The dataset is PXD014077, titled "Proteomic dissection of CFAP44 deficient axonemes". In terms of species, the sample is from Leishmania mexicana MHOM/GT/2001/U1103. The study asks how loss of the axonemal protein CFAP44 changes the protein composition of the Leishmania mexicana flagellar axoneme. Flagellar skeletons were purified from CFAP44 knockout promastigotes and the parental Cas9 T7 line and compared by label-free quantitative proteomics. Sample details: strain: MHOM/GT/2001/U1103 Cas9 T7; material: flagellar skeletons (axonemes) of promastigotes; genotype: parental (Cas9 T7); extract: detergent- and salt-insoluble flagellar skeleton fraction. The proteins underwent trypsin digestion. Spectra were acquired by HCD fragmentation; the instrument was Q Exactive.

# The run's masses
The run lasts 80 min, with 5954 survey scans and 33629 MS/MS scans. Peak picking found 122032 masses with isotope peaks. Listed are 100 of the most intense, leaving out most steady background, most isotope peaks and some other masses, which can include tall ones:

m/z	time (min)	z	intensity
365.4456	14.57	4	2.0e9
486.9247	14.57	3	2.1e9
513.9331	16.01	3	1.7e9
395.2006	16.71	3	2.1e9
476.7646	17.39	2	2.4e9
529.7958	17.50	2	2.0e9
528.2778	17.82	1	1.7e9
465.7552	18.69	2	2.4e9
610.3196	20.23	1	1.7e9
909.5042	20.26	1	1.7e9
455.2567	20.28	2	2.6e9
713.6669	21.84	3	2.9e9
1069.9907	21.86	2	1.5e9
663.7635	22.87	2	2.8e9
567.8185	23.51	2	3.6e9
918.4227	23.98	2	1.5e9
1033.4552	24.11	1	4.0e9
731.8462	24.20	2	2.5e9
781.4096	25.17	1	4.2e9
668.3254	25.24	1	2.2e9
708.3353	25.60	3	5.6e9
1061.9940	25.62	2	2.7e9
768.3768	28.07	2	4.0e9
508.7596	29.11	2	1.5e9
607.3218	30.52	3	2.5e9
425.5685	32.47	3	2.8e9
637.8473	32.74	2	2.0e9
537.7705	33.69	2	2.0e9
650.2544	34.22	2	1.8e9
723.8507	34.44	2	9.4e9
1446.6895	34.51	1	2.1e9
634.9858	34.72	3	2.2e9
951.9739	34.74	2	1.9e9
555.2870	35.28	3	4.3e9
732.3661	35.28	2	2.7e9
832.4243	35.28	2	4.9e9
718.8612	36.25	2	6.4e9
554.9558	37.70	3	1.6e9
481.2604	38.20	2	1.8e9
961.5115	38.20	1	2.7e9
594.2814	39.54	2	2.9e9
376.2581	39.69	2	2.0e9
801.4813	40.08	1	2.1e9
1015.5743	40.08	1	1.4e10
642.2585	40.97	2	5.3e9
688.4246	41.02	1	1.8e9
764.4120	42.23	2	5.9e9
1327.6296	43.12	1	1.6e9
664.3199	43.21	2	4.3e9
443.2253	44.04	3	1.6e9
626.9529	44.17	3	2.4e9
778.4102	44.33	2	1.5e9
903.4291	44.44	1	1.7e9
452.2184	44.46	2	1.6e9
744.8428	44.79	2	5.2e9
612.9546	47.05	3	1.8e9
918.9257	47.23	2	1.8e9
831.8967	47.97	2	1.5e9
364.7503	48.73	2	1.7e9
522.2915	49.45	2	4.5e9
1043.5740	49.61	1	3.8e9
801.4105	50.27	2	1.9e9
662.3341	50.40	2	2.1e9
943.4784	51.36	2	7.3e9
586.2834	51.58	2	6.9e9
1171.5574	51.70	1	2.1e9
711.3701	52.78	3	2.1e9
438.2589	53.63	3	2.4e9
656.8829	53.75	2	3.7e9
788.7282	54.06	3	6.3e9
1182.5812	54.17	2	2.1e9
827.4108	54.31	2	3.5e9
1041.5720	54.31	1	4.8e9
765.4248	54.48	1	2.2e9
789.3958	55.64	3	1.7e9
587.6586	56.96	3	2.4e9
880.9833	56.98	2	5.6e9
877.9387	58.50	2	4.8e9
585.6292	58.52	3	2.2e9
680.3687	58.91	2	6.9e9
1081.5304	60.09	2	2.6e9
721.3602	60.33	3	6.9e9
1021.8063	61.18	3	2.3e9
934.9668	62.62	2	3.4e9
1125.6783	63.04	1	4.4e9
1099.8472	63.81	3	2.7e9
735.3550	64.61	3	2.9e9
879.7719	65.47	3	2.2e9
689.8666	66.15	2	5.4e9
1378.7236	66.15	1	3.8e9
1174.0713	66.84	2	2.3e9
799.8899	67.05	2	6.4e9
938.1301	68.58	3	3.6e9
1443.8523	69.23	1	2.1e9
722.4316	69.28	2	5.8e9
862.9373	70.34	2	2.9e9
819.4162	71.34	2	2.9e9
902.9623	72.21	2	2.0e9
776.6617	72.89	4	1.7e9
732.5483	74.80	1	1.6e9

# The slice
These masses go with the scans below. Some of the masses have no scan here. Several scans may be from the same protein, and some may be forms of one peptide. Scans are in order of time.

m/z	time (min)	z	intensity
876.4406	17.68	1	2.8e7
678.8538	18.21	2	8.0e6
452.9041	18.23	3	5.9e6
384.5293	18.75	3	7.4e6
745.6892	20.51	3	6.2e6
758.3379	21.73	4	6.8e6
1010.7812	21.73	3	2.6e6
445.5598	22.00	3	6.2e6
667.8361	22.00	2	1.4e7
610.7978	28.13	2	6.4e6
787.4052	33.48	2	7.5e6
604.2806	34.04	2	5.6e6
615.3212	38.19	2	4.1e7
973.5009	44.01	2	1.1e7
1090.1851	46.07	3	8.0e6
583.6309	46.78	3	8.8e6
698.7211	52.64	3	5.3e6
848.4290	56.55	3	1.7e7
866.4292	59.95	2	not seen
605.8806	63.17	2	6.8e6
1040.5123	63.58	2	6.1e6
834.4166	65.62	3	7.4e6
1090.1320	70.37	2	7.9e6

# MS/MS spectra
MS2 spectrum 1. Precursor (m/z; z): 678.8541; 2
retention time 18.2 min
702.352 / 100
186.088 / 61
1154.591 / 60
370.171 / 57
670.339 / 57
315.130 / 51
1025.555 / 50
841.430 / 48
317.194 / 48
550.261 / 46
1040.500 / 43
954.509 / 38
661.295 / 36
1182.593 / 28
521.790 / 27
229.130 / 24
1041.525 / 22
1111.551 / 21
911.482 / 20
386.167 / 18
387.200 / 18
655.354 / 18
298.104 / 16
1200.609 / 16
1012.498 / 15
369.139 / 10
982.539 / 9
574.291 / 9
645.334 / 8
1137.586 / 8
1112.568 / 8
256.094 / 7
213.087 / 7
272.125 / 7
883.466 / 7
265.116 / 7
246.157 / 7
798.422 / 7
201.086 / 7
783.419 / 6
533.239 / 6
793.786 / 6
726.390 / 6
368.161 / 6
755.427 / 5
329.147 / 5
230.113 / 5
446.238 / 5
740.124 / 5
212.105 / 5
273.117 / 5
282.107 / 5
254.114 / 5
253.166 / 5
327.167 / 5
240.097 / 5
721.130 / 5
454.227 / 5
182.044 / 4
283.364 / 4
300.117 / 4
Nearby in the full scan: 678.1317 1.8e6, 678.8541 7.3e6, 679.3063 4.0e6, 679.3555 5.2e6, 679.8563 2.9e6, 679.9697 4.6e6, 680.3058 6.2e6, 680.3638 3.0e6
Best match: NAEALRGAQEAAR
P(correct): 99%
Source protein: Uncharacterized protein (LMXM_12_0070, E9ANT3)
Peak annotations: {"b2": 186.088, "AE internal": 201.086, "y2-NH3": 229.130, "y2": 246.157, "AEA-H2O internal": 254.114, "AEA internal": 272.125, "b3-NH3": 298.104, "b3": 315.130, "y3": 317.194, "AQE internal": 329.147, "b4-H2O": 368.161, "b4-NH3": 369.139, "b4": 386.167, "y4": 446.238, "y10^2": 521.790, "y5": 574.291, "y6": 645.334, "b6": 655.354, "p-NH3^2": 670.339, "y7": 702.352, "b8": 783.419, "y8-NH3": 841.430, "b9": 911.482, "y9-NH3": 954.509, "y10-NH3": 1025.555, "b10": 1040.500, "b11": 1111.551, "y11-NH3": 1154.591, "b12": 1182.593}

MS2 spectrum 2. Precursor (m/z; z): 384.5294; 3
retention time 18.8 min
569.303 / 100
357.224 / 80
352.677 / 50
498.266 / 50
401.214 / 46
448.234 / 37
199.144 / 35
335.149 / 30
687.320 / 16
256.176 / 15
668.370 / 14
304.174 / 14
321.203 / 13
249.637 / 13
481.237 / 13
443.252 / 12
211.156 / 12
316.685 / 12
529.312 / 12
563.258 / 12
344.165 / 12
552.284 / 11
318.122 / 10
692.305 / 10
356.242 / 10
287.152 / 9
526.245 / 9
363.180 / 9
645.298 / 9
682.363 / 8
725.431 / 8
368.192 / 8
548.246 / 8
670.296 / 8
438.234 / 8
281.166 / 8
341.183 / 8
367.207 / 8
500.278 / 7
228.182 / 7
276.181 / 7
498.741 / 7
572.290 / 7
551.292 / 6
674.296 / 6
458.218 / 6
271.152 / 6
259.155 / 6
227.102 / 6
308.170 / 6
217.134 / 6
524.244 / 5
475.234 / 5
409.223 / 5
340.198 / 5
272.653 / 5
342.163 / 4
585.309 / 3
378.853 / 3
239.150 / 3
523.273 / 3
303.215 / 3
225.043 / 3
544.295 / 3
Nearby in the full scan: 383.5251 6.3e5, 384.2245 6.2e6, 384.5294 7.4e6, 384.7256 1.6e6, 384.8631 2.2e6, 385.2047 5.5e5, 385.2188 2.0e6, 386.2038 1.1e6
Best match: RFREDLC(+57.02)R
P(correct): 99%
Source protein: Uncharacterized protein (LMXM_12_0070, E9ANT3)
Peak annotations: {"a2": 276.181, "b2-NH3": 287.152, "b2": 304.174, "y2-NH3": 318.122, "y2": 335.149, "b5-NH3^2": 344.165, "b5^2": 352.677, "p-NH3^3": 378.853, "b6^2": 409.223, "b3-NH3": 443.252, "y3": 448.234, "FRED internal": 548.246, "y4": 563.258, "b4-NH3": 572.290, "y5-H2O": 674.296, "b5-NH3": 687.320, "y5": 692.305}

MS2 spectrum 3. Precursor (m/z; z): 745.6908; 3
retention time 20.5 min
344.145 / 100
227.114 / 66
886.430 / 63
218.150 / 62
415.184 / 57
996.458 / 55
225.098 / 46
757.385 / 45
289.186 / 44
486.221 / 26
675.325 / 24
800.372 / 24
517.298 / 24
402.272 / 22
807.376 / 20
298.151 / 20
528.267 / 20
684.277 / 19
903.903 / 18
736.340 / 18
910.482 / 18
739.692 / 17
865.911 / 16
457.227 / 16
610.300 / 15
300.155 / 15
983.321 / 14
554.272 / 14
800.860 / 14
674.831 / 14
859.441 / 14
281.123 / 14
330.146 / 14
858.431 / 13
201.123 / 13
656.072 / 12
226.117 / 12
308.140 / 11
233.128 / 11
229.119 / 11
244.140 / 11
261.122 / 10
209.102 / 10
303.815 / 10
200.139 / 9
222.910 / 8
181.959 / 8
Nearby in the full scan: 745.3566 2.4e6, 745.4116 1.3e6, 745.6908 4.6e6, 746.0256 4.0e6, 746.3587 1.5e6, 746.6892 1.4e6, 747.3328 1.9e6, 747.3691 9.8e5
Best match: SRALAEEEERQQATMQNSR with an M+1 precursor
P(correct): 90%
Source protein: Uncharacterized protein (LMXM_29_2560, E9B126)
Peak annotations: {"b2-NH3": 227.114, "b2": 244.140, "b3-NH3": 298.151, "y10^2": 610.300, "y11^2": 674.831, "y6": 736.340, "p-NH3^3": 739.692, "b7": 757.385, "y7": 807.376, "a8": 858.431, "a8 M+1": 859.441, "b15^2": 865.911, "b8": 886.430, "y15^2": 903.903}

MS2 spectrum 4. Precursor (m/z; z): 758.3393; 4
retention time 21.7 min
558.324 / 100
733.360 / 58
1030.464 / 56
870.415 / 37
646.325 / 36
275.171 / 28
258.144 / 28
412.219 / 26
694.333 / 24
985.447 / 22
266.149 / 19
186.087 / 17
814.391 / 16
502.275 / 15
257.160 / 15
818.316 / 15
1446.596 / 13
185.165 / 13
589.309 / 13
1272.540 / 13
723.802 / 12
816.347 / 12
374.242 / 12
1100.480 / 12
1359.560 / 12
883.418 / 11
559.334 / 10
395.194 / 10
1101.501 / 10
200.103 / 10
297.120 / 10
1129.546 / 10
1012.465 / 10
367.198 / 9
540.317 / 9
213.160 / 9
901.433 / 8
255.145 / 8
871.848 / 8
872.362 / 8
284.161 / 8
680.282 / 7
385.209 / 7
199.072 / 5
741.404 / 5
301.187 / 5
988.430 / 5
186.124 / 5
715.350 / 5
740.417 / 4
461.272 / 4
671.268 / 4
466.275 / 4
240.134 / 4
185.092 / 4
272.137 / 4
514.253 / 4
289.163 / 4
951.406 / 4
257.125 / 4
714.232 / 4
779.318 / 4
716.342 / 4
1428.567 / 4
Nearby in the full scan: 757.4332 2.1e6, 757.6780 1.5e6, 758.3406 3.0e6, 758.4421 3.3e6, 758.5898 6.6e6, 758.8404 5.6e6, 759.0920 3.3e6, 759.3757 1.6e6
Best match: VLGKDDDASEVAAQGQSSGDDDHSGSGGVNR
P(correct): 99%
Source protein: Uncharacterized protein (LMXM_36_5890, E9AU24)
Peak annotations: {"a2": 185.165, "QG internal": 186.087, "GK internal": 186.124, "AQ internal": 200.103, "b2": 213.160, "AQG internal": 257.125, "b5^2": 257.160, "y2-NH3": 272.137, "y2": 289.163, "y5": 502.275, "y6": 589.309, "y7": 646.325, "y14-H2O^2": 671.268, "y14^2": 680.282, "y8-H2O": 715.350, "y8-NH3": 716.342, "y15^2": 723.802, "y8": 733.360, "y16-NH3^2": 779.318, "b8": 814.391, "y17^2": 816.347, "y9": 870.415, "y18-NH3^2": 871.848, "b9-H2O": 883.418, "b9": 901.433, "y20^2": 951.406, "y10": 985.447, "b10-H2O": 1012.465, "b10": 1030.464, "y11": 1100.480, "b11": 1129.546, "y13": 1272.540, "y14": 1359.560, "y15-H2O": 1428.567, "y15": 1446.596}

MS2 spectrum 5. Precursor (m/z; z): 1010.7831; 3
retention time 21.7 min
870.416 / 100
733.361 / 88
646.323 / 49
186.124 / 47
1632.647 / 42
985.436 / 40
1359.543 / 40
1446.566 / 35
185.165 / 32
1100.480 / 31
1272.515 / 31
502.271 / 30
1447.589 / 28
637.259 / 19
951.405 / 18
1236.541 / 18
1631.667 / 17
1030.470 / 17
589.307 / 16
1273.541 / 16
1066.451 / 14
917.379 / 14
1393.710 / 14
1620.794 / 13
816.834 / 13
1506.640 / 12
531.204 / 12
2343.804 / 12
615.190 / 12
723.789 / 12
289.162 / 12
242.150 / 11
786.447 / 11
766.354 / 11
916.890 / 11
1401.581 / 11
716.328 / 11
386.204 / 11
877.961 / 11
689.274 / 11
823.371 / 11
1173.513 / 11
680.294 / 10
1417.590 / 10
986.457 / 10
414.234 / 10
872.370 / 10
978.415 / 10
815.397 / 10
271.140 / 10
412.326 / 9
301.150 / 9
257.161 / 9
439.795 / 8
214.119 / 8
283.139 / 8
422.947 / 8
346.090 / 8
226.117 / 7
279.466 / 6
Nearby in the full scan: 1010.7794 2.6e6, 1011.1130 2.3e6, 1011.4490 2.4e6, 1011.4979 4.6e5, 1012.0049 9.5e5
Same neutral mass as scan 4, in a different charge state and at about the same time. Recurring here: that scan's y9, y10, y11, y13, y14, y15, y15^2 and y20^2.
Best match: VLGKDDDASEVAAQGQSSGDDDHSGSGGVNR
P(correct): 90%
Source protein: Uncharacterized protein (LMXM_36_5890, E9AU24)
Peak annotations: {"a2": 185.165, "GK internal": 186.124, "VN internal": 214.119, "VAA internal": 242.150, "AAQ internal": 271.140, "y2": 289.162, "GKD internal": 301.150, "DDD internal": 346.090, "LGKD internal": 414.234, "y5": 502.271, "y6": 589.307, "y7": 646.323, "y8-NH3": 716.328, "y15^2": 723.789, "y8": 733.361, "y9": 870.416, "y20^2": 951.405, "y10": 985.436, "b10": 1030.470, "y11": 1100.480, "y13": 1272.515, "y14": 1359.543, "y15": 1446.566, "y17": 1631.667}

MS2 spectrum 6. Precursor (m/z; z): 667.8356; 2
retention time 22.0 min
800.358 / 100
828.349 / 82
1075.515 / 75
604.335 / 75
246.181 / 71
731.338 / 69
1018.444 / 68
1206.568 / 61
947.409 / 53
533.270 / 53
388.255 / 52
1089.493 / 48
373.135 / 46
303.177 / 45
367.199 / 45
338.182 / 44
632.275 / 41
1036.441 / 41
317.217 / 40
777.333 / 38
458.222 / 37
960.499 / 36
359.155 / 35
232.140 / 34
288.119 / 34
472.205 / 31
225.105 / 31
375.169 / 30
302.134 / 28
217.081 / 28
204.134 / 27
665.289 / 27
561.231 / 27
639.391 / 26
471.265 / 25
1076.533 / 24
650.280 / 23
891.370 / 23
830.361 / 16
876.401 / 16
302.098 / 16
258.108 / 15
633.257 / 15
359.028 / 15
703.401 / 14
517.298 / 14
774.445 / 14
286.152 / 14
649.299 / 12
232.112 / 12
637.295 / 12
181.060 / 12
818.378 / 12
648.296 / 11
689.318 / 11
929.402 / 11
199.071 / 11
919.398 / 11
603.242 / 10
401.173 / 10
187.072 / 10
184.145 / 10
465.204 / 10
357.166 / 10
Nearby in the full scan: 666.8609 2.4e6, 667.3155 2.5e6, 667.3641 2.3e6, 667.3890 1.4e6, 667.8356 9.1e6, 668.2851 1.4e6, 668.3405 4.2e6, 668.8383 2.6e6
Best match: KMDGEAVSEAAVK
P(correct): 99%
Source protein: Uncharacterized protein (LMXM_12_0070, E9ANT3)
Peak annotations: {"GE internal": 187.072, "SE-H2O internal": 199.071, "SE internal": 217.081, "y2": 246.181, "GEA internal": 258.108, "SEA internal": 288.119, "DGE internal": 302.098, "y3": 317.217, "b3-H2O": 357.166, "SEAA internal": 359.155, "DGEA internal": 373.135, "b3": 375.169, "y4": 388.255, "b8-NH3^2": 401.173, "b9-H2O^2": 465.204, "y5": 517.298, "b5": 561.231, "y6": 604.335, "b6": 632.275, "y7": 703.401, "b7": 731.338, "y8": 774.445, "b8-H2O": 800.358, "b8": 818.378, "b9-H2O": 929.402, "b9": 947.409, "y10": 960.499, "b10": 1018.444, "y11": 1075.515, "b11": 1089.493, "y12": 1206.568}

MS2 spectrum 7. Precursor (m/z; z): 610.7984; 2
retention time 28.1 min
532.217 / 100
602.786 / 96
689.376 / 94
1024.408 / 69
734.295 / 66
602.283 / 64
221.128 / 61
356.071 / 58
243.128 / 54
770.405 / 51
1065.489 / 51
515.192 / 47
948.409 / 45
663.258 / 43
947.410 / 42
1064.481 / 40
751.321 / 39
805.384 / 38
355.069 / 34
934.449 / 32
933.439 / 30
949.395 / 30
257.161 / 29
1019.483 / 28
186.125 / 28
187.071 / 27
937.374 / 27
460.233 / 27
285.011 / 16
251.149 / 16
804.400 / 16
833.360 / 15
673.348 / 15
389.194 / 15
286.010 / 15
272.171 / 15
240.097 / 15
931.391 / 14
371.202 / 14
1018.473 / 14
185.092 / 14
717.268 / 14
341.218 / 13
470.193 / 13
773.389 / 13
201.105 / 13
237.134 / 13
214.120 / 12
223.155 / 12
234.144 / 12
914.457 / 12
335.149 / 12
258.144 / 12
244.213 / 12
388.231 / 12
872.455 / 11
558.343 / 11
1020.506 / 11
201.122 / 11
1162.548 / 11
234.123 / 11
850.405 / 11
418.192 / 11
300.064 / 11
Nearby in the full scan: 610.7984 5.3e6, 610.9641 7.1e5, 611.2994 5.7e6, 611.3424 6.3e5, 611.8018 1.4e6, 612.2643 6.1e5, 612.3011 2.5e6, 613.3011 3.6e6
Best match: RMEDMAVNVR
P(correct): 99%
Source protein: Uncharacterized protein (LMXM_12_0070, E9ANT3)
Peak annotations: {"y2-NH3": 257.161, "y3-NH3": 371.202, "y3": 388.231, "a3": 389.194, "b4-NH3": 515.192, "b4": 532.217, "y5": 558.343, "p-NH3^2": 602.283, "b5": 663.258, "y6": 689.376, "b6-NH3": 717.268, "b6": 734.295, "y7": 804.400, "b7": 833.360, "y8": 933.439, "y8 M+1": 934.449, "b8": 947.410, "b8 M+1": 948.409, "y9": 1064.481, "y9 M+1": 1065.489}

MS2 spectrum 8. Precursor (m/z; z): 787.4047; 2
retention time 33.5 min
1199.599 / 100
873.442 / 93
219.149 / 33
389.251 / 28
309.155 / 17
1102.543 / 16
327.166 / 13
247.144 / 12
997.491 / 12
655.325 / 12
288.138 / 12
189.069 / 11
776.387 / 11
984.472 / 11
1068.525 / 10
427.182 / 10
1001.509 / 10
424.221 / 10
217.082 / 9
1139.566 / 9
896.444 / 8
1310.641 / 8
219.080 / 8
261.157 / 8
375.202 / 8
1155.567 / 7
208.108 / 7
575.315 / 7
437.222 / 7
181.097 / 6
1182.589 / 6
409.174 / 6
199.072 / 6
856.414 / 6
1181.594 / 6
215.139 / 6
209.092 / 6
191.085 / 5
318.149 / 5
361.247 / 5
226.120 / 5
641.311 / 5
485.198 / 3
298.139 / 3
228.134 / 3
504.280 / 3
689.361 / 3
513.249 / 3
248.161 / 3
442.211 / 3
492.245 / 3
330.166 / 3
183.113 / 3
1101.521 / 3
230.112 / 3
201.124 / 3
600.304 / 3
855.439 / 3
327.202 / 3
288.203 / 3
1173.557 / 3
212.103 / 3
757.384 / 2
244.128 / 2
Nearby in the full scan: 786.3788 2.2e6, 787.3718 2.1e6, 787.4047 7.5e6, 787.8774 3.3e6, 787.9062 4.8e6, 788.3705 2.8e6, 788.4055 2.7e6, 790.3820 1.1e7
Best match: FVQPTQPSNADTLR
P(correct): 99%
Source protein: Uncharacterized protein (LMXM_36_5890, E9AU24)
Peak annotations: {"DT-H2O internal": 199.072, "TQ-H2O internal": 212.103, "TL internal": 215.139, "DT internal": 217.082, "a2": 219.149, "QP internal": 226.120, "VQ internal": 228.134, "TQ internal": 230.112, "b2": 247.144, "y2": 288.203, "QPT-H2O internal": 309.155, "QPT internal": 327.166, "DTL internal": 330.166, "b3": 375.202, "y3": 389.251, "PTQP internal": 424.221, "y8^2": 437.222, "PSNAD internal": 485.198, "y9-H2O^2": 492.245, "y4": 504.280, "y5": 575.315, "y11^2": 600.304, "y12-H2O^2": 655.325, "y6": 689.361, "y7": 776.387, "y8-H2O": 855.439, "y8-NH3": 856.414, "y8": 873.442, "y9-NH3": 984.472, "y9": 1001.509, "y10": 1102.543, "y11-H2O": 1181.594, "y11-H2O M+1": 1182.589, "y11": 1199.599, "y12-NH3": 1310.641}

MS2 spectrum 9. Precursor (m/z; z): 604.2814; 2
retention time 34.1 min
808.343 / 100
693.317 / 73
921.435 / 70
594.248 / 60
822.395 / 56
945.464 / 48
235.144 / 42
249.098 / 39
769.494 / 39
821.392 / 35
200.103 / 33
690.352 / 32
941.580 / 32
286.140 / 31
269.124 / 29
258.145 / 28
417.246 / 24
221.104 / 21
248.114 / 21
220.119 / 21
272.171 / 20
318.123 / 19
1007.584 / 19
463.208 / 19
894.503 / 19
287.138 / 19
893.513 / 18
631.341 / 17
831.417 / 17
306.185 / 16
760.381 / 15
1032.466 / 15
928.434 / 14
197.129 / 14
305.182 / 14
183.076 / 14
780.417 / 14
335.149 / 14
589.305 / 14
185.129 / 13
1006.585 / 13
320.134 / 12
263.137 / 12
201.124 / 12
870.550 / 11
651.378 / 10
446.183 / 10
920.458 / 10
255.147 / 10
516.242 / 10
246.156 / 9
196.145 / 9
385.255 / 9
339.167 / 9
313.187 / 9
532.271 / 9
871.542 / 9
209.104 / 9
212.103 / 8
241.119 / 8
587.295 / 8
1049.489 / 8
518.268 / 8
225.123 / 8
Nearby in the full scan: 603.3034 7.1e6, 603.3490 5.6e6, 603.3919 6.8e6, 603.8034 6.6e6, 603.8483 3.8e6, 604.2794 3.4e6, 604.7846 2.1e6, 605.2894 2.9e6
Best match: GTQLDVMQC(+57.02)R
P(correct): 99%
Source protein: Uncharacterized protein (LMXM_29_2560, E9B126)
Peak annotations: {"b3-H2O": 269.124, "b3": 287.138, "y2-NH3": 318.123, "y2": 335.149, "y3-NH3": 446.183, "y3": 463.208, "y8-H2O^2": 516.242, "y4": 594.248, "y5": 693.317, "y6": 808.343, "y7": 921.435, "y8-NH3": 1032.466, "y8": 1049.489}

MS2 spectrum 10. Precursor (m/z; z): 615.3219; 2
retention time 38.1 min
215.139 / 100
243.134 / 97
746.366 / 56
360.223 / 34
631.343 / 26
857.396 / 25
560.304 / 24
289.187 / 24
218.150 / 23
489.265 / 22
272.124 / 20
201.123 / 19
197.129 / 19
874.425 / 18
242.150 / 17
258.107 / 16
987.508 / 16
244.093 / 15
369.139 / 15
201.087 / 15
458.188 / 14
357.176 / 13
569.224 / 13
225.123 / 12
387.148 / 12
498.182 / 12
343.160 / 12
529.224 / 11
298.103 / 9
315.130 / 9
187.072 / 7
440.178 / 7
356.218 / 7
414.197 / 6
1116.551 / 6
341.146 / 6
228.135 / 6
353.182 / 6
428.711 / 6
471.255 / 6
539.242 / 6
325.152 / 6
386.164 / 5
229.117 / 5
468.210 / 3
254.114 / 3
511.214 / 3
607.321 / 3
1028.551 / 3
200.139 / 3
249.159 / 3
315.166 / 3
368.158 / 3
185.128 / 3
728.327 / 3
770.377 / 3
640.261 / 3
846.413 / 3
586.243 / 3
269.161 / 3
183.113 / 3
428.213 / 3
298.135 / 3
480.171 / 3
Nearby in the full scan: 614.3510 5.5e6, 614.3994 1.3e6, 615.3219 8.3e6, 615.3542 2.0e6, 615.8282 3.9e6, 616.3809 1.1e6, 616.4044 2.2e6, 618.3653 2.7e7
Best match: LELQDAAEAAAK
P(correct): 99%
Source protein: Uncharacterized protein (LMXM_12_0070, E9ANT3)
Peak annotations: {"DA internal": 187.072, "y2-H2O": 200.139, "AE internal": 201.087, "y2-NH3": 201.123, "a2": 215.139, "y2": 218.150, "b2-H2O": 225.123, "LQ internal": 242.150, "b2": 243.134, "QD internal": 244.093, "AAE-H2O internal": 254.114, "DAA internal": 258.107, "AAE internal": 272.124, "y3": 289.187, "QDA internal": 315.130, "AAEA internal": 343.160, "b3": 356.218, "LQD internal": 357.176, "y4": 360.223, "QDAA internal": 386.164, "DAAE internal": 387.148, "LQDA internal": 428.213, "y9-H2O^2": 428.711, "y5-H2O": 471.255, "y5": 489.265, "y6": 560.304, "y7": 631.343, "y8": 746.366, "y9-NH3": 857.396, "y9": 874.425, "y10": 987.508, "y11": 1116.551}

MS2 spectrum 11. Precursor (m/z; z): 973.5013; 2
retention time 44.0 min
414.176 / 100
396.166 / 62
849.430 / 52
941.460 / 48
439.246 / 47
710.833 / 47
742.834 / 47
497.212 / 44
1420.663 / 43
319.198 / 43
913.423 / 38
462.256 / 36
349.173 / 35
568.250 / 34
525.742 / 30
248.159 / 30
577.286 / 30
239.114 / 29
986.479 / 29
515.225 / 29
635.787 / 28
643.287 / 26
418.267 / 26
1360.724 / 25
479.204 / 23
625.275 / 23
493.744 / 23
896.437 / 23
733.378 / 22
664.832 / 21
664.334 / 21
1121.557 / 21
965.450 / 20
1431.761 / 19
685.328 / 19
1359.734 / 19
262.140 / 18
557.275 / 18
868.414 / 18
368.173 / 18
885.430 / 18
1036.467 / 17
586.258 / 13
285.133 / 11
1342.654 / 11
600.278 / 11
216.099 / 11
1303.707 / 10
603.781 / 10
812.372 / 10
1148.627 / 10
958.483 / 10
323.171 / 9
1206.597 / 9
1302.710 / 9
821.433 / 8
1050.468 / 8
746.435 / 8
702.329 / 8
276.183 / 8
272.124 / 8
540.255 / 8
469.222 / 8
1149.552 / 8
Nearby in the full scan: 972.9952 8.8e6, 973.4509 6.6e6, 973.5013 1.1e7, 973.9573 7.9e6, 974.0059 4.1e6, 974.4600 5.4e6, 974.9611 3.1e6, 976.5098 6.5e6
Best match: unidentified

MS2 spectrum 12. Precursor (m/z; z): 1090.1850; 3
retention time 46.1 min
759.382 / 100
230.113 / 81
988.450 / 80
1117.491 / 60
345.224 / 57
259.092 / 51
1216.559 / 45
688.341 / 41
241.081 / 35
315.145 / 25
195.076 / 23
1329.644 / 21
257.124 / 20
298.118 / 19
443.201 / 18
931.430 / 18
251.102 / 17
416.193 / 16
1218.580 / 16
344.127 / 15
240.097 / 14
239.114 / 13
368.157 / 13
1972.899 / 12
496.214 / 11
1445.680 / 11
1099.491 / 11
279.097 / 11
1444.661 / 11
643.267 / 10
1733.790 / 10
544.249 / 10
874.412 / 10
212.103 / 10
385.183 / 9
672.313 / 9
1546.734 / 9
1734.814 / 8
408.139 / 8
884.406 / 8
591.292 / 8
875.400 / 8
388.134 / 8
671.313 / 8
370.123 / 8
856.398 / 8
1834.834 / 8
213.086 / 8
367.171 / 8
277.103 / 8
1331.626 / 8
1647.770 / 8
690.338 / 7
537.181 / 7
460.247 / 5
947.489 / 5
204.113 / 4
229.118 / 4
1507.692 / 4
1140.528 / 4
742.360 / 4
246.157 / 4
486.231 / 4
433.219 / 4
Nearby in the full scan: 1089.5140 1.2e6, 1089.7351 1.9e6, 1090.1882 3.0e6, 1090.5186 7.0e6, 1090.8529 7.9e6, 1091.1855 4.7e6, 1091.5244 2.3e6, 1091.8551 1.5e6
Best match: TQWQQQQQLQHTSTTDIVEGGDAPMDVAR
P(correct): 99%
Source protein: Uncharacterized protein (LMXM_29_2560, E9B126)
Peak annotations: {"b2-H2O": 212.103, "b2-NH3": 213.086, "DI internal": 229.118, "b2": 230.113, "HT internal": 239.114, "y2": 246.157, "QQ internal": 257.124, "QW internal": 315.145, "PMD internal": 344.127, "y3": 345.224, "QHT internal": 367.171, "QQQ internal": 385.183, "b3": 416.193, "QWQ internal": 443.201, "y4": 460.247, "b4": 544.249, "y5": 591.292, "y6-NH3": 671.313, "b5": 672.313, "y6": 688.341, "y7-NH3": 742.360, "y7": 759.382, "y8-H2O": 856.398, "y8": 874.412, "y9": 931.430, "y10": 988.450, "y11-H2O": 1099.491, "y11": 1117.491, "y12": 1216.559, "y13": 1329.644, "y14": 1444.661, "y17": 1733.790, "y18": 1834.834}

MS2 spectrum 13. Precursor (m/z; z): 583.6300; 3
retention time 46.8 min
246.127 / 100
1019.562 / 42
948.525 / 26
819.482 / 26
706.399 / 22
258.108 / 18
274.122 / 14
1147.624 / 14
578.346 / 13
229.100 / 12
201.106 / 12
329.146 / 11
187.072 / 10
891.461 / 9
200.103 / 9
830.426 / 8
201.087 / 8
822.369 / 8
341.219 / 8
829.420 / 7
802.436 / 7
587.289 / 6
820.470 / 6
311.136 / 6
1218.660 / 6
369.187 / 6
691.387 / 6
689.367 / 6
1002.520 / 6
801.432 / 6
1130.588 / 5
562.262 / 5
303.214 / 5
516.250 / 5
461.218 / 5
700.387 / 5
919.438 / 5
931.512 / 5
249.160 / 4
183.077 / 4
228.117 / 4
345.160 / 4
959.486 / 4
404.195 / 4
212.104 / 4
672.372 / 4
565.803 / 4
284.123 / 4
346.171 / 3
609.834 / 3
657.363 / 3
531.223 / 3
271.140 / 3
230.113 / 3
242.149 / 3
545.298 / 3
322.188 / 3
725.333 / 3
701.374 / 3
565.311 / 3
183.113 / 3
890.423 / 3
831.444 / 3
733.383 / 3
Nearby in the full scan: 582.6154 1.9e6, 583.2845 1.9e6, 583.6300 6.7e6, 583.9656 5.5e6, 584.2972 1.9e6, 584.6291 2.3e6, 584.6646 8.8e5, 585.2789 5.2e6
Best match: C(+57.02)IAGEAQAELQQFRK
P(correct): 99%
Source protein: Uncharacterized protein (LMXM_29_2560, E9B126)
Peak annotations: {"EA-H2O internal": 183.077, "GE internal": 187.072, "AQ internal": 200.103, "EA internal": 201.087, "LQ internal": 242.149, "a2": 246.127, "AGE internal": 258.108, "AQA internal": 271.140, "b2": 274.122, "y2": 303.214, "EAQ-H2O internal": 311.136, "EAQ internal": 329.146, "b3": 345.160, "QQF internal": 404.195, "b5": 531.223, "y9-H2O^2": 565.311, "y9-NH3^2": 565.803, "y4": 578.346, "y10^2": 609.834, "y5-NH3": 689.367, "y5": 706.399, "y6": 819.482, "y7": 948.525, "y8": 1019.562, "y9-NH3": 1130.588, "y9": 1147.624, "y10": 1218.660}

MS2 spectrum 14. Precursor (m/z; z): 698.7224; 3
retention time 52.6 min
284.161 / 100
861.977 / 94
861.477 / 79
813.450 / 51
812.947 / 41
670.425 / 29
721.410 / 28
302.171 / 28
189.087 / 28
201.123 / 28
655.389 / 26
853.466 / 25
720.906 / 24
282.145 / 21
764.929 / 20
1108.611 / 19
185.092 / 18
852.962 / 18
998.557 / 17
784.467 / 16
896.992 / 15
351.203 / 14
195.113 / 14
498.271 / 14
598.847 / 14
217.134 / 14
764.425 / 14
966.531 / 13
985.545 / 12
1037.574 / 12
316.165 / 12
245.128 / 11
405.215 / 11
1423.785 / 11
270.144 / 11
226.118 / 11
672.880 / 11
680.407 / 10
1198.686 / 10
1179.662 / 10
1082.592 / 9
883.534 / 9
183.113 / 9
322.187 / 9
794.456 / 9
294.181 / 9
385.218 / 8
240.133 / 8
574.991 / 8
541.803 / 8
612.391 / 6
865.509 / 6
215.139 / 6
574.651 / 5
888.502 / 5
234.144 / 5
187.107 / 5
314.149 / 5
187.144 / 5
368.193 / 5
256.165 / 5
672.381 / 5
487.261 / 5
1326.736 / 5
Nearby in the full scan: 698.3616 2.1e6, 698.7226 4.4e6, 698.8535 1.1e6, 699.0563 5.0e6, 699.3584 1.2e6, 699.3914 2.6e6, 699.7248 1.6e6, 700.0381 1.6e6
Best match: STLAPPSPFAAATARPLQAAR
P(correct): 90%
Source protein: Uncharacterized protein (LMXM_36_5890, E9AU24)
Peak annotations: {"PS internal": 185.092, "TL-CO internal": 187.144, "b2": 189.087, "PP internal": 195.113, "TL internal": 215.139, "PF-CO internal": 217.134, "PF internal": 245.128, "PPS internal": 282.145, "b3-H2O": 284.161, "b3": 302.171, "PFA internal": 316.165, "y12^2": 598.847, "y6": 655.389, "y13^2": 672.381, "y14^2": 720.906, "y14^2 M+1": 721.410, "y15^2": 764.425, "y15^2 M+1": 764.929, "y7-NH3": 794.456, "y16^2": 812.947, "y16^2 M+1": 813.450, "y17-NH3^2": 852.962, "y17-NH3^2 M+1": 853.466, "y17^2": 861.477, "y17^2 M+1": 861.977, "y8-NH3": 865.509, "y18^2": 896.992, "y12-NH3": 1179.662, "y13-NH3": 1326.736, "y14-NH3": 1423.785}

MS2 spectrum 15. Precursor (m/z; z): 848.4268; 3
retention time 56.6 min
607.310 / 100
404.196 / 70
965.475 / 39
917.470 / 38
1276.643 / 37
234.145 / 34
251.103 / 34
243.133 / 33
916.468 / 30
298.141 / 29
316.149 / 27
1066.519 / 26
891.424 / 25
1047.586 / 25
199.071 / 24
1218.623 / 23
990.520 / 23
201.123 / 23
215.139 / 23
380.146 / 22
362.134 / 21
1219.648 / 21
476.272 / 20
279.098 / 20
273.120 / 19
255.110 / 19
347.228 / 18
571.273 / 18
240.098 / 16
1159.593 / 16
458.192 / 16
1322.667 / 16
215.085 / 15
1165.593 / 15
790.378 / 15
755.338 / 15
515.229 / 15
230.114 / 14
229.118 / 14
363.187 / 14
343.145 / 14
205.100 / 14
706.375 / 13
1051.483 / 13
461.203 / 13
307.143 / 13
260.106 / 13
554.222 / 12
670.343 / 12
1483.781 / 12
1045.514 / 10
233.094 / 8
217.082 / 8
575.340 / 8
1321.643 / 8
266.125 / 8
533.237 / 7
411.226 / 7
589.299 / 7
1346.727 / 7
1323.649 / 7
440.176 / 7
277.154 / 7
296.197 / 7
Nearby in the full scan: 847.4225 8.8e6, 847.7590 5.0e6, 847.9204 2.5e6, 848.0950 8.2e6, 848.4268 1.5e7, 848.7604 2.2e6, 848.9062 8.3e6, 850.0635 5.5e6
Best match: MTQQENAAALHQEVSSLQVELSK with an M+2 precursor
P(correct): 80%
Alternative assignments: MTQQEN(+0.98)AAALHQEVSSLQVELSK with an M+1 precursor - 5%
The 1 Da shift has two readings: isotope or deamidation.
Source protein: Uncharacterized protein (LMXM_29_2560, E9B126)
Peak annotations (best match): {"a2": 205.100, "b2-H2O": 215.085, "b2": 233.094, "y2": 234.145, "b3-H2O": 343.145, "y3": 347.228, "y4": 476.272, "y5": 575.340, "y12": 1346.727, "y13": 1483.781}

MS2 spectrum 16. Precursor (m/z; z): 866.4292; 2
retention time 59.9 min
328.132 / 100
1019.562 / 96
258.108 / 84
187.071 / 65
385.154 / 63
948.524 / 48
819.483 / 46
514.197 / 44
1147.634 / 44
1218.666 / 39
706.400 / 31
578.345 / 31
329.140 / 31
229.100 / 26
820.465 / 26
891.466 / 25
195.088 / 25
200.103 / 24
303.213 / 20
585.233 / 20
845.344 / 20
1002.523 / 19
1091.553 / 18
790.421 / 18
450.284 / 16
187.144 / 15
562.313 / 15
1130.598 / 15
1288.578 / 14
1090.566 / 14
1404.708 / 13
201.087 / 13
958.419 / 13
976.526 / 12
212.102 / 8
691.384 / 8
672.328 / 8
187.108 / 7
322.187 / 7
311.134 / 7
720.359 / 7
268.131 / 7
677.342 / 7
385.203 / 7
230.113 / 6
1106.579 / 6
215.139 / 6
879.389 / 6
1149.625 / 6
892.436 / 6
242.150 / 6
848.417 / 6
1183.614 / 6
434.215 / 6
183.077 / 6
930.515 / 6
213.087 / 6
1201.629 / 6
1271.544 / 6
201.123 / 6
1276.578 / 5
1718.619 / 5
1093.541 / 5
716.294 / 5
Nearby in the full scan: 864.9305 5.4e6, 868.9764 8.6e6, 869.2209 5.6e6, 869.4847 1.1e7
Against scan 13, the neutral mass is about 17.02 Da lighter. The peaks in common include that scan's y2, y4, y5, y6, y7, y8, y9 and y10. Moved by the same mass: that scan's b3 to 328.132, b5 to 514.197.
Best match: C(+39.99)IAGEAQAELQQFRK
P(correct): 70%
Alternative assignments: none of these - 30%
Source protein: Uncharacterized protein (LMXM_29_2560, E9B126), if the peptide is right
Peak annotations: {"EA-H2O internal": 183.077, "GE internal": 187.071, "AQ internal": 200.103, "EA internal": 201.087, "a2": 229.100, "LQ internal": 242.150, "AGE internal": 258.108, "y2": 303.213, "b3": 328.132, "b4": 385.154, "y3": 450.284, "b5": 514.197, "y4": 578.345, "b6": 585.233, "y5": 706.400, "y6": 819.483, "y7-H2O": 930.515, "y7": 948.524, "y8": 1019.562, "y9-NH3": 1130.598, "y9": 1147.634, "y10-NH3": 1201.629, "y10": 1218.666, "y12": 1404.708}

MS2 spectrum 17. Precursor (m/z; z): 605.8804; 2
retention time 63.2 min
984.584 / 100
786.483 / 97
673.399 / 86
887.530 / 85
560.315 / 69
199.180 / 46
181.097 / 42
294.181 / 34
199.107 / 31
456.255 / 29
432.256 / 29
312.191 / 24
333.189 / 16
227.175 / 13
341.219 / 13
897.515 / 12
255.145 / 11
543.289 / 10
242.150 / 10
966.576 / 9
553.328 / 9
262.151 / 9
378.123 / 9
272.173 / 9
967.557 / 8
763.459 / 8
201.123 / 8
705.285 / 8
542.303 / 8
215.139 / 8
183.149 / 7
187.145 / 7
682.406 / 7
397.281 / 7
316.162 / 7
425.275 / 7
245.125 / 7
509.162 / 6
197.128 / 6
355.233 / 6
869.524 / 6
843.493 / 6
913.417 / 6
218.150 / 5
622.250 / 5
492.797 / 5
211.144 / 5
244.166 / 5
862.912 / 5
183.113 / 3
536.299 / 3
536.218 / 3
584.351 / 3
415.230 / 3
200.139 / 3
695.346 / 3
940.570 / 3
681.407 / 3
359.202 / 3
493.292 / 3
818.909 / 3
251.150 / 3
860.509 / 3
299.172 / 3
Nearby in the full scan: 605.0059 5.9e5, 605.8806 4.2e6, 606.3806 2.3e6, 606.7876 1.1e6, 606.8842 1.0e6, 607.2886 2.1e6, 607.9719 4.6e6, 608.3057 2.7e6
Best match: LLPTLLQVASR
P(correct): 99%
Source protein: Uncharacterized protein (LMXM_36_5890, E9AU24)
Peak annotations: {"PT-H2O internal": 181.097, "LP-CO internal": 183.149, "TL-CO internal": 187.145, "TL-H2O internal": 197.128, "PT internal": 199.107, "a2": 199.180, "LP internal": 211.144, "TL internal": 215.139, "b2": 227.175, "LQ internal": 242.150, "y2-NH3": 245.125, "y2": 262.151, "LPT-H2O internal": 294.181, "QVA internal": 299.172, "LPT internal": 312.191, "y3-NH3": 316.162, "y3": 333.189, "LQV internal": 341.219, "LLQ internal": 355.233, "a4": 397.281, "y4-NH3": 415.230, "b4": 425.275, "y4": 432.256, "y9^2": 492.797, "y5-H2O": 542.303, "y5-NH3": 543.289, "y5": 560.315, "y6": 673.399, "y7": 786.483, "y8-H2O": 869.524, "y8": 887.530, "y9-H2O": 966.576, "y9-NH3": 967.557, "y9": 984.584}

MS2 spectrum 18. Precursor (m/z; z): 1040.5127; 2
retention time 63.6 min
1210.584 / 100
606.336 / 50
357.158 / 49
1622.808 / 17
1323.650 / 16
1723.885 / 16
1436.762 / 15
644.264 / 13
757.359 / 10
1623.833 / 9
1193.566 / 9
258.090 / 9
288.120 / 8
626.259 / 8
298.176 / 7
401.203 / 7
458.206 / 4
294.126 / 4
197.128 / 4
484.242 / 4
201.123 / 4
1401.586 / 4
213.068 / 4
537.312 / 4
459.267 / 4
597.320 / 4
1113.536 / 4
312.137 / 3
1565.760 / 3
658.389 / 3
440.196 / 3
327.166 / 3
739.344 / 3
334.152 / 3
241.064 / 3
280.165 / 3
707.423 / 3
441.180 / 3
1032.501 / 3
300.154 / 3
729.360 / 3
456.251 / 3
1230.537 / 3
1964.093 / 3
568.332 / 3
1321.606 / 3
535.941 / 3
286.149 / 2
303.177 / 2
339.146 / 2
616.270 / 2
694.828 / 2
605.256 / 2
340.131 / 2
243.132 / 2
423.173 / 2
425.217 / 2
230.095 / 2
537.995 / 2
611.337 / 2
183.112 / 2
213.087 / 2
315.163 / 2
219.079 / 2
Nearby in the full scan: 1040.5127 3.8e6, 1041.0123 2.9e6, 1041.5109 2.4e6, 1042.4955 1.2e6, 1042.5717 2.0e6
Best match: C(+57.02)PVTGELLPASAYDFGVQR
P(correct): 99%
Source protein: Uncharacterized protein (LMXM_12_0070, E9ANT3)
Peak annotations: {"VT-H2O internal": 183.112, "PV internal": 197.128, "VT internal": 201.123, "a2": 230.095, "EL internal": 243.132, "b2": 258.090, "PVT-H2O internal": 280.165, "y2-NH3": 286.149, "TGE internal": 288.120, "PVT internal": 298.176, "GEL internal": 300.154, "y2": 303.177, "PASA internal": 327.166, "b3-H2O": 339.146, "b3": 357.158, "TGEL internal": 401.203, "b4-H2O": 440.196, "b4": 458.206, "y4": 459.267, "PVTGE internal": 484.242, "PVTGEL internal": 597.320, "PASAYD internal": 605.256, "y5": 606.336, "b6-H2O": 626.259, "b6": 644.264, "a7": 729.360, "b7-H2O": 739.344, "b7": 757.359, "y10": 1113.536, "y11-NH3": 1193.566, "y11": 1210.584, "y12": 1323.650, "y13": 1436.762, "y15": 1622.808, "y16": 1723.885}

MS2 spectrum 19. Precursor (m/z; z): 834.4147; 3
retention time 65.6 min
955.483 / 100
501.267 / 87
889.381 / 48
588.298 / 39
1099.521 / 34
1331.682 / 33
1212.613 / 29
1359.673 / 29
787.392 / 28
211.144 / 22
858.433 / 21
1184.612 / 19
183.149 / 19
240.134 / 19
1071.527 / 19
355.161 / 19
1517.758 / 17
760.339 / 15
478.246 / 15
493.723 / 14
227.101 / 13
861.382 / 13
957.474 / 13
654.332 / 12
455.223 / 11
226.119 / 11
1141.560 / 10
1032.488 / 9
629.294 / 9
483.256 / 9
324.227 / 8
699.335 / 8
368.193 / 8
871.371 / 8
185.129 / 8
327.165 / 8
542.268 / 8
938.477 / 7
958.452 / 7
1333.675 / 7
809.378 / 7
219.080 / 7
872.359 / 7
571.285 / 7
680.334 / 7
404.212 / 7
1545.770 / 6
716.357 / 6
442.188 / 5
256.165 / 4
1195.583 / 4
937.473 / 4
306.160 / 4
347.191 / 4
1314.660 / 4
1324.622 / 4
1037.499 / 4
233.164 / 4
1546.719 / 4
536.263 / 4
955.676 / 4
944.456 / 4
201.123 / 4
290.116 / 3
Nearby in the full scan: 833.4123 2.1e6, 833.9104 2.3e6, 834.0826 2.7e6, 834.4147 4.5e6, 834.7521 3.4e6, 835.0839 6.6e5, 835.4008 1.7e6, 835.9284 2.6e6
Best match: QREQSMEPLLFWPAAQSPGAEK with an M+1 precursor
P(correct): 99%
Source protein: Uncharacterized protein (LMXM_12_0070, E9ANT3)
Peak annotations: {"PL-CO internal": 183.149, "PL internal": 211.144, "SM internal": 219.080, "PGA internal": 226.119, "EP internal": 227.101, "PAA internal": 240.134, "PLL internal": 324.227, "y3": 347.191, "PGAE internal": 355.161, "PAAQ internal": 368.193, "y4": 404.212, "PAAQS internal": 455.223, "y10^2": 478.246, "y5-H2O": 483.256, "b8^2": 493.723, "y5": 501.267, "b4": 542.268, "y11^2": 571.285, "y6": 588.298, "b5": 629.294, "b11^2": 680.334, "y7-NH3": 699.335, "y7": 716.357, "b6": 760.339, "y8": 787.392, "y9": 858.433, "a7": 861.382, "b7-H2O": 871.371, "b7-NH3": 872.359, "b7": 889.381, "y10-H2O": 937.473, "y10-H2O M+1": 938.477, "y10": 955.483, "a9": 1071.527, "b9": 1099.521, "y11": 1141.560, "a10": 1184.612, "b10-NH3": 1195.583, "b10": 1212.613, "a11": 1331.682, "b11": 1359.673}

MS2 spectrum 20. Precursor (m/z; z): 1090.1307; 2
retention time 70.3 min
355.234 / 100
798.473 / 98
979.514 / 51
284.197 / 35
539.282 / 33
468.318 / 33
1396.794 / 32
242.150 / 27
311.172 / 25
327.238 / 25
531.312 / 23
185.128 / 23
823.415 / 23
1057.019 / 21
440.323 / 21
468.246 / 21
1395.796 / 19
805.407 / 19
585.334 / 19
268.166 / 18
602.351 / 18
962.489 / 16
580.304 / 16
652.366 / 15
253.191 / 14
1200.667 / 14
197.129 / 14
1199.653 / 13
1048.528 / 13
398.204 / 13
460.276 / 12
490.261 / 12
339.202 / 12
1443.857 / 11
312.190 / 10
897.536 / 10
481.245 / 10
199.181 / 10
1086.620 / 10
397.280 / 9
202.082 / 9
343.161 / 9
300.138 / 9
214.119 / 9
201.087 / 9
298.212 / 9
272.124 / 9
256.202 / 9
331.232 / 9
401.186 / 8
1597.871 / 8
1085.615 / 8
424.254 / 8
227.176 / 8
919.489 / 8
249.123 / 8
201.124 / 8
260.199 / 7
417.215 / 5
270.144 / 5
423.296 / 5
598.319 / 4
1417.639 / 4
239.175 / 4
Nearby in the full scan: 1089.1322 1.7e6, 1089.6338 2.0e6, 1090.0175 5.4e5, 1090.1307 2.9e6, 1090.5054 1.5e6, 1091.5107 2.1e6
Best match: no reliable match

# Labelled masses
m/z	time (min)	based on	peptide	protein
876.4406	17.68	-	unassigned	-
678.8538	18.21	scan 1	NAEALRGAQEAAR	Uncharacterized protein (E9ANT3)
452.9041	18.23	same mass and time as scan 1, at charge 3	NAEALRGAQEAAR	Uncharacterized protein (E9ANT3)
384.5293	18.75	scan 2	RFREDLC(+57.02)R	Uncharacterized protein (E9ANT3)
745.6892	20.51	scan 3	SRALAEEEERQQATMQNSR with an M+1 precursor	Uncharacterized protein (E9B126)
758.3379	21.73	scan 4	VLGKDDDASEVAAQGQSSGDDDHSGSGGVNR	Uncharacterized protein (E9AU24)
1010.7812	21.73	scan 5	VLGKDDDASEVAAQGQSSGDDDHSGSGGVNR	Uncharacterized protein (E9AU24)
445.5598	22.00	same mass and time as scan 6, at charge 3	KMDGEAVSEAAVK	Uncharacterized protein (E9ANT3)
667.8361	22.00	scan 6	KMDGEAVSEAAVK	Uncharacterized protein (E9ANT3)
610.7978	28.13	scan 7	RMEDMAVNVR	Uncharacterized protein (E9ANT3)
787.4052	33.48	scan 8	FVQPTQPSNADTLR	Uncharacterized protein (E9AU24)
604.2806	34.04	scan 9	GTQLDVMQC(+57.02)R	Uncharacterized protein (E9B126)
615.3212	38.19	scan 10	LELQDAAEAAAK	Uncharacterized protein (E9ANT3)
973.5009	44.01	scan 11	unassigned	-
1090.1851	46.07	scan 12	TQWQQQQQLQHTSTTDIVEGGDAPMDVAR	Uncharacterized protein (E9B126)
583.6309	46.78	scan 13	C(+57.02)IAGEAQAELQQFRK	Uncharacterized protein (E9B126)
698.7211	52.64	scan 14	STLAPPSPFAAATARPLQAAR	Uncharacterized protein (E9AU24)
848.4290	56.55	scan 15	MTQQENAAALHQEVSSLQVELSK with an M+2 precursor (uncertain)	Uncharacterized protein (E9B126)
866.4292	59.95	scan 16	C(+39.99)IAGEAQAELQQFRK (uncertain)	Uncharacterized protein (E9B126), if the peptide is right
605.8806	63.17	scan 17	LLPTLLQVASR	Uncharacterized protein (E9AU24)
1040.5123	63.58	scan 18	C(+57.02)PVTGELLPASAYDFGVQR	Uncharacterized protein (E9ANT3)
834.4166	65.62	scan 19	QREQSMEPLLFWPAAQSPGAEK with an M+1 precursor	Uncharacterized protein (E9ANT3)
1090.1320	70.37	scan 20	unassigned	-

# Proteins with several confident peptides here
- Scans 1, 2, 6, 7, 10, 18 and 19: 7 peptides of Uncharacterized protein (LMXM_12_0070, E9ANT3). These scans cover residues 238-250, 344-356, 396-405, 452-463, 474-495, 503-510 and 600-618 of its 620 residues.
- Scans 3, 9, 12, 13 and 15: 5 peptides of Uncharacterized protein (LMXM_29_2560, E9B126). These scans cover residues 331-353, 360-378, 449-463, 503-512 and 638-666 of its 1081 residues. Scan 16 may belong here too.
- Scans 4, 5, 8, 14 and 17: 4 peptides of Uncharacterized protein (LMXM_36_5890, E9AU24). These scans cover residues 960-990, 1125-1145, 1507-1517 and 1521-1534 of its 1954 residues.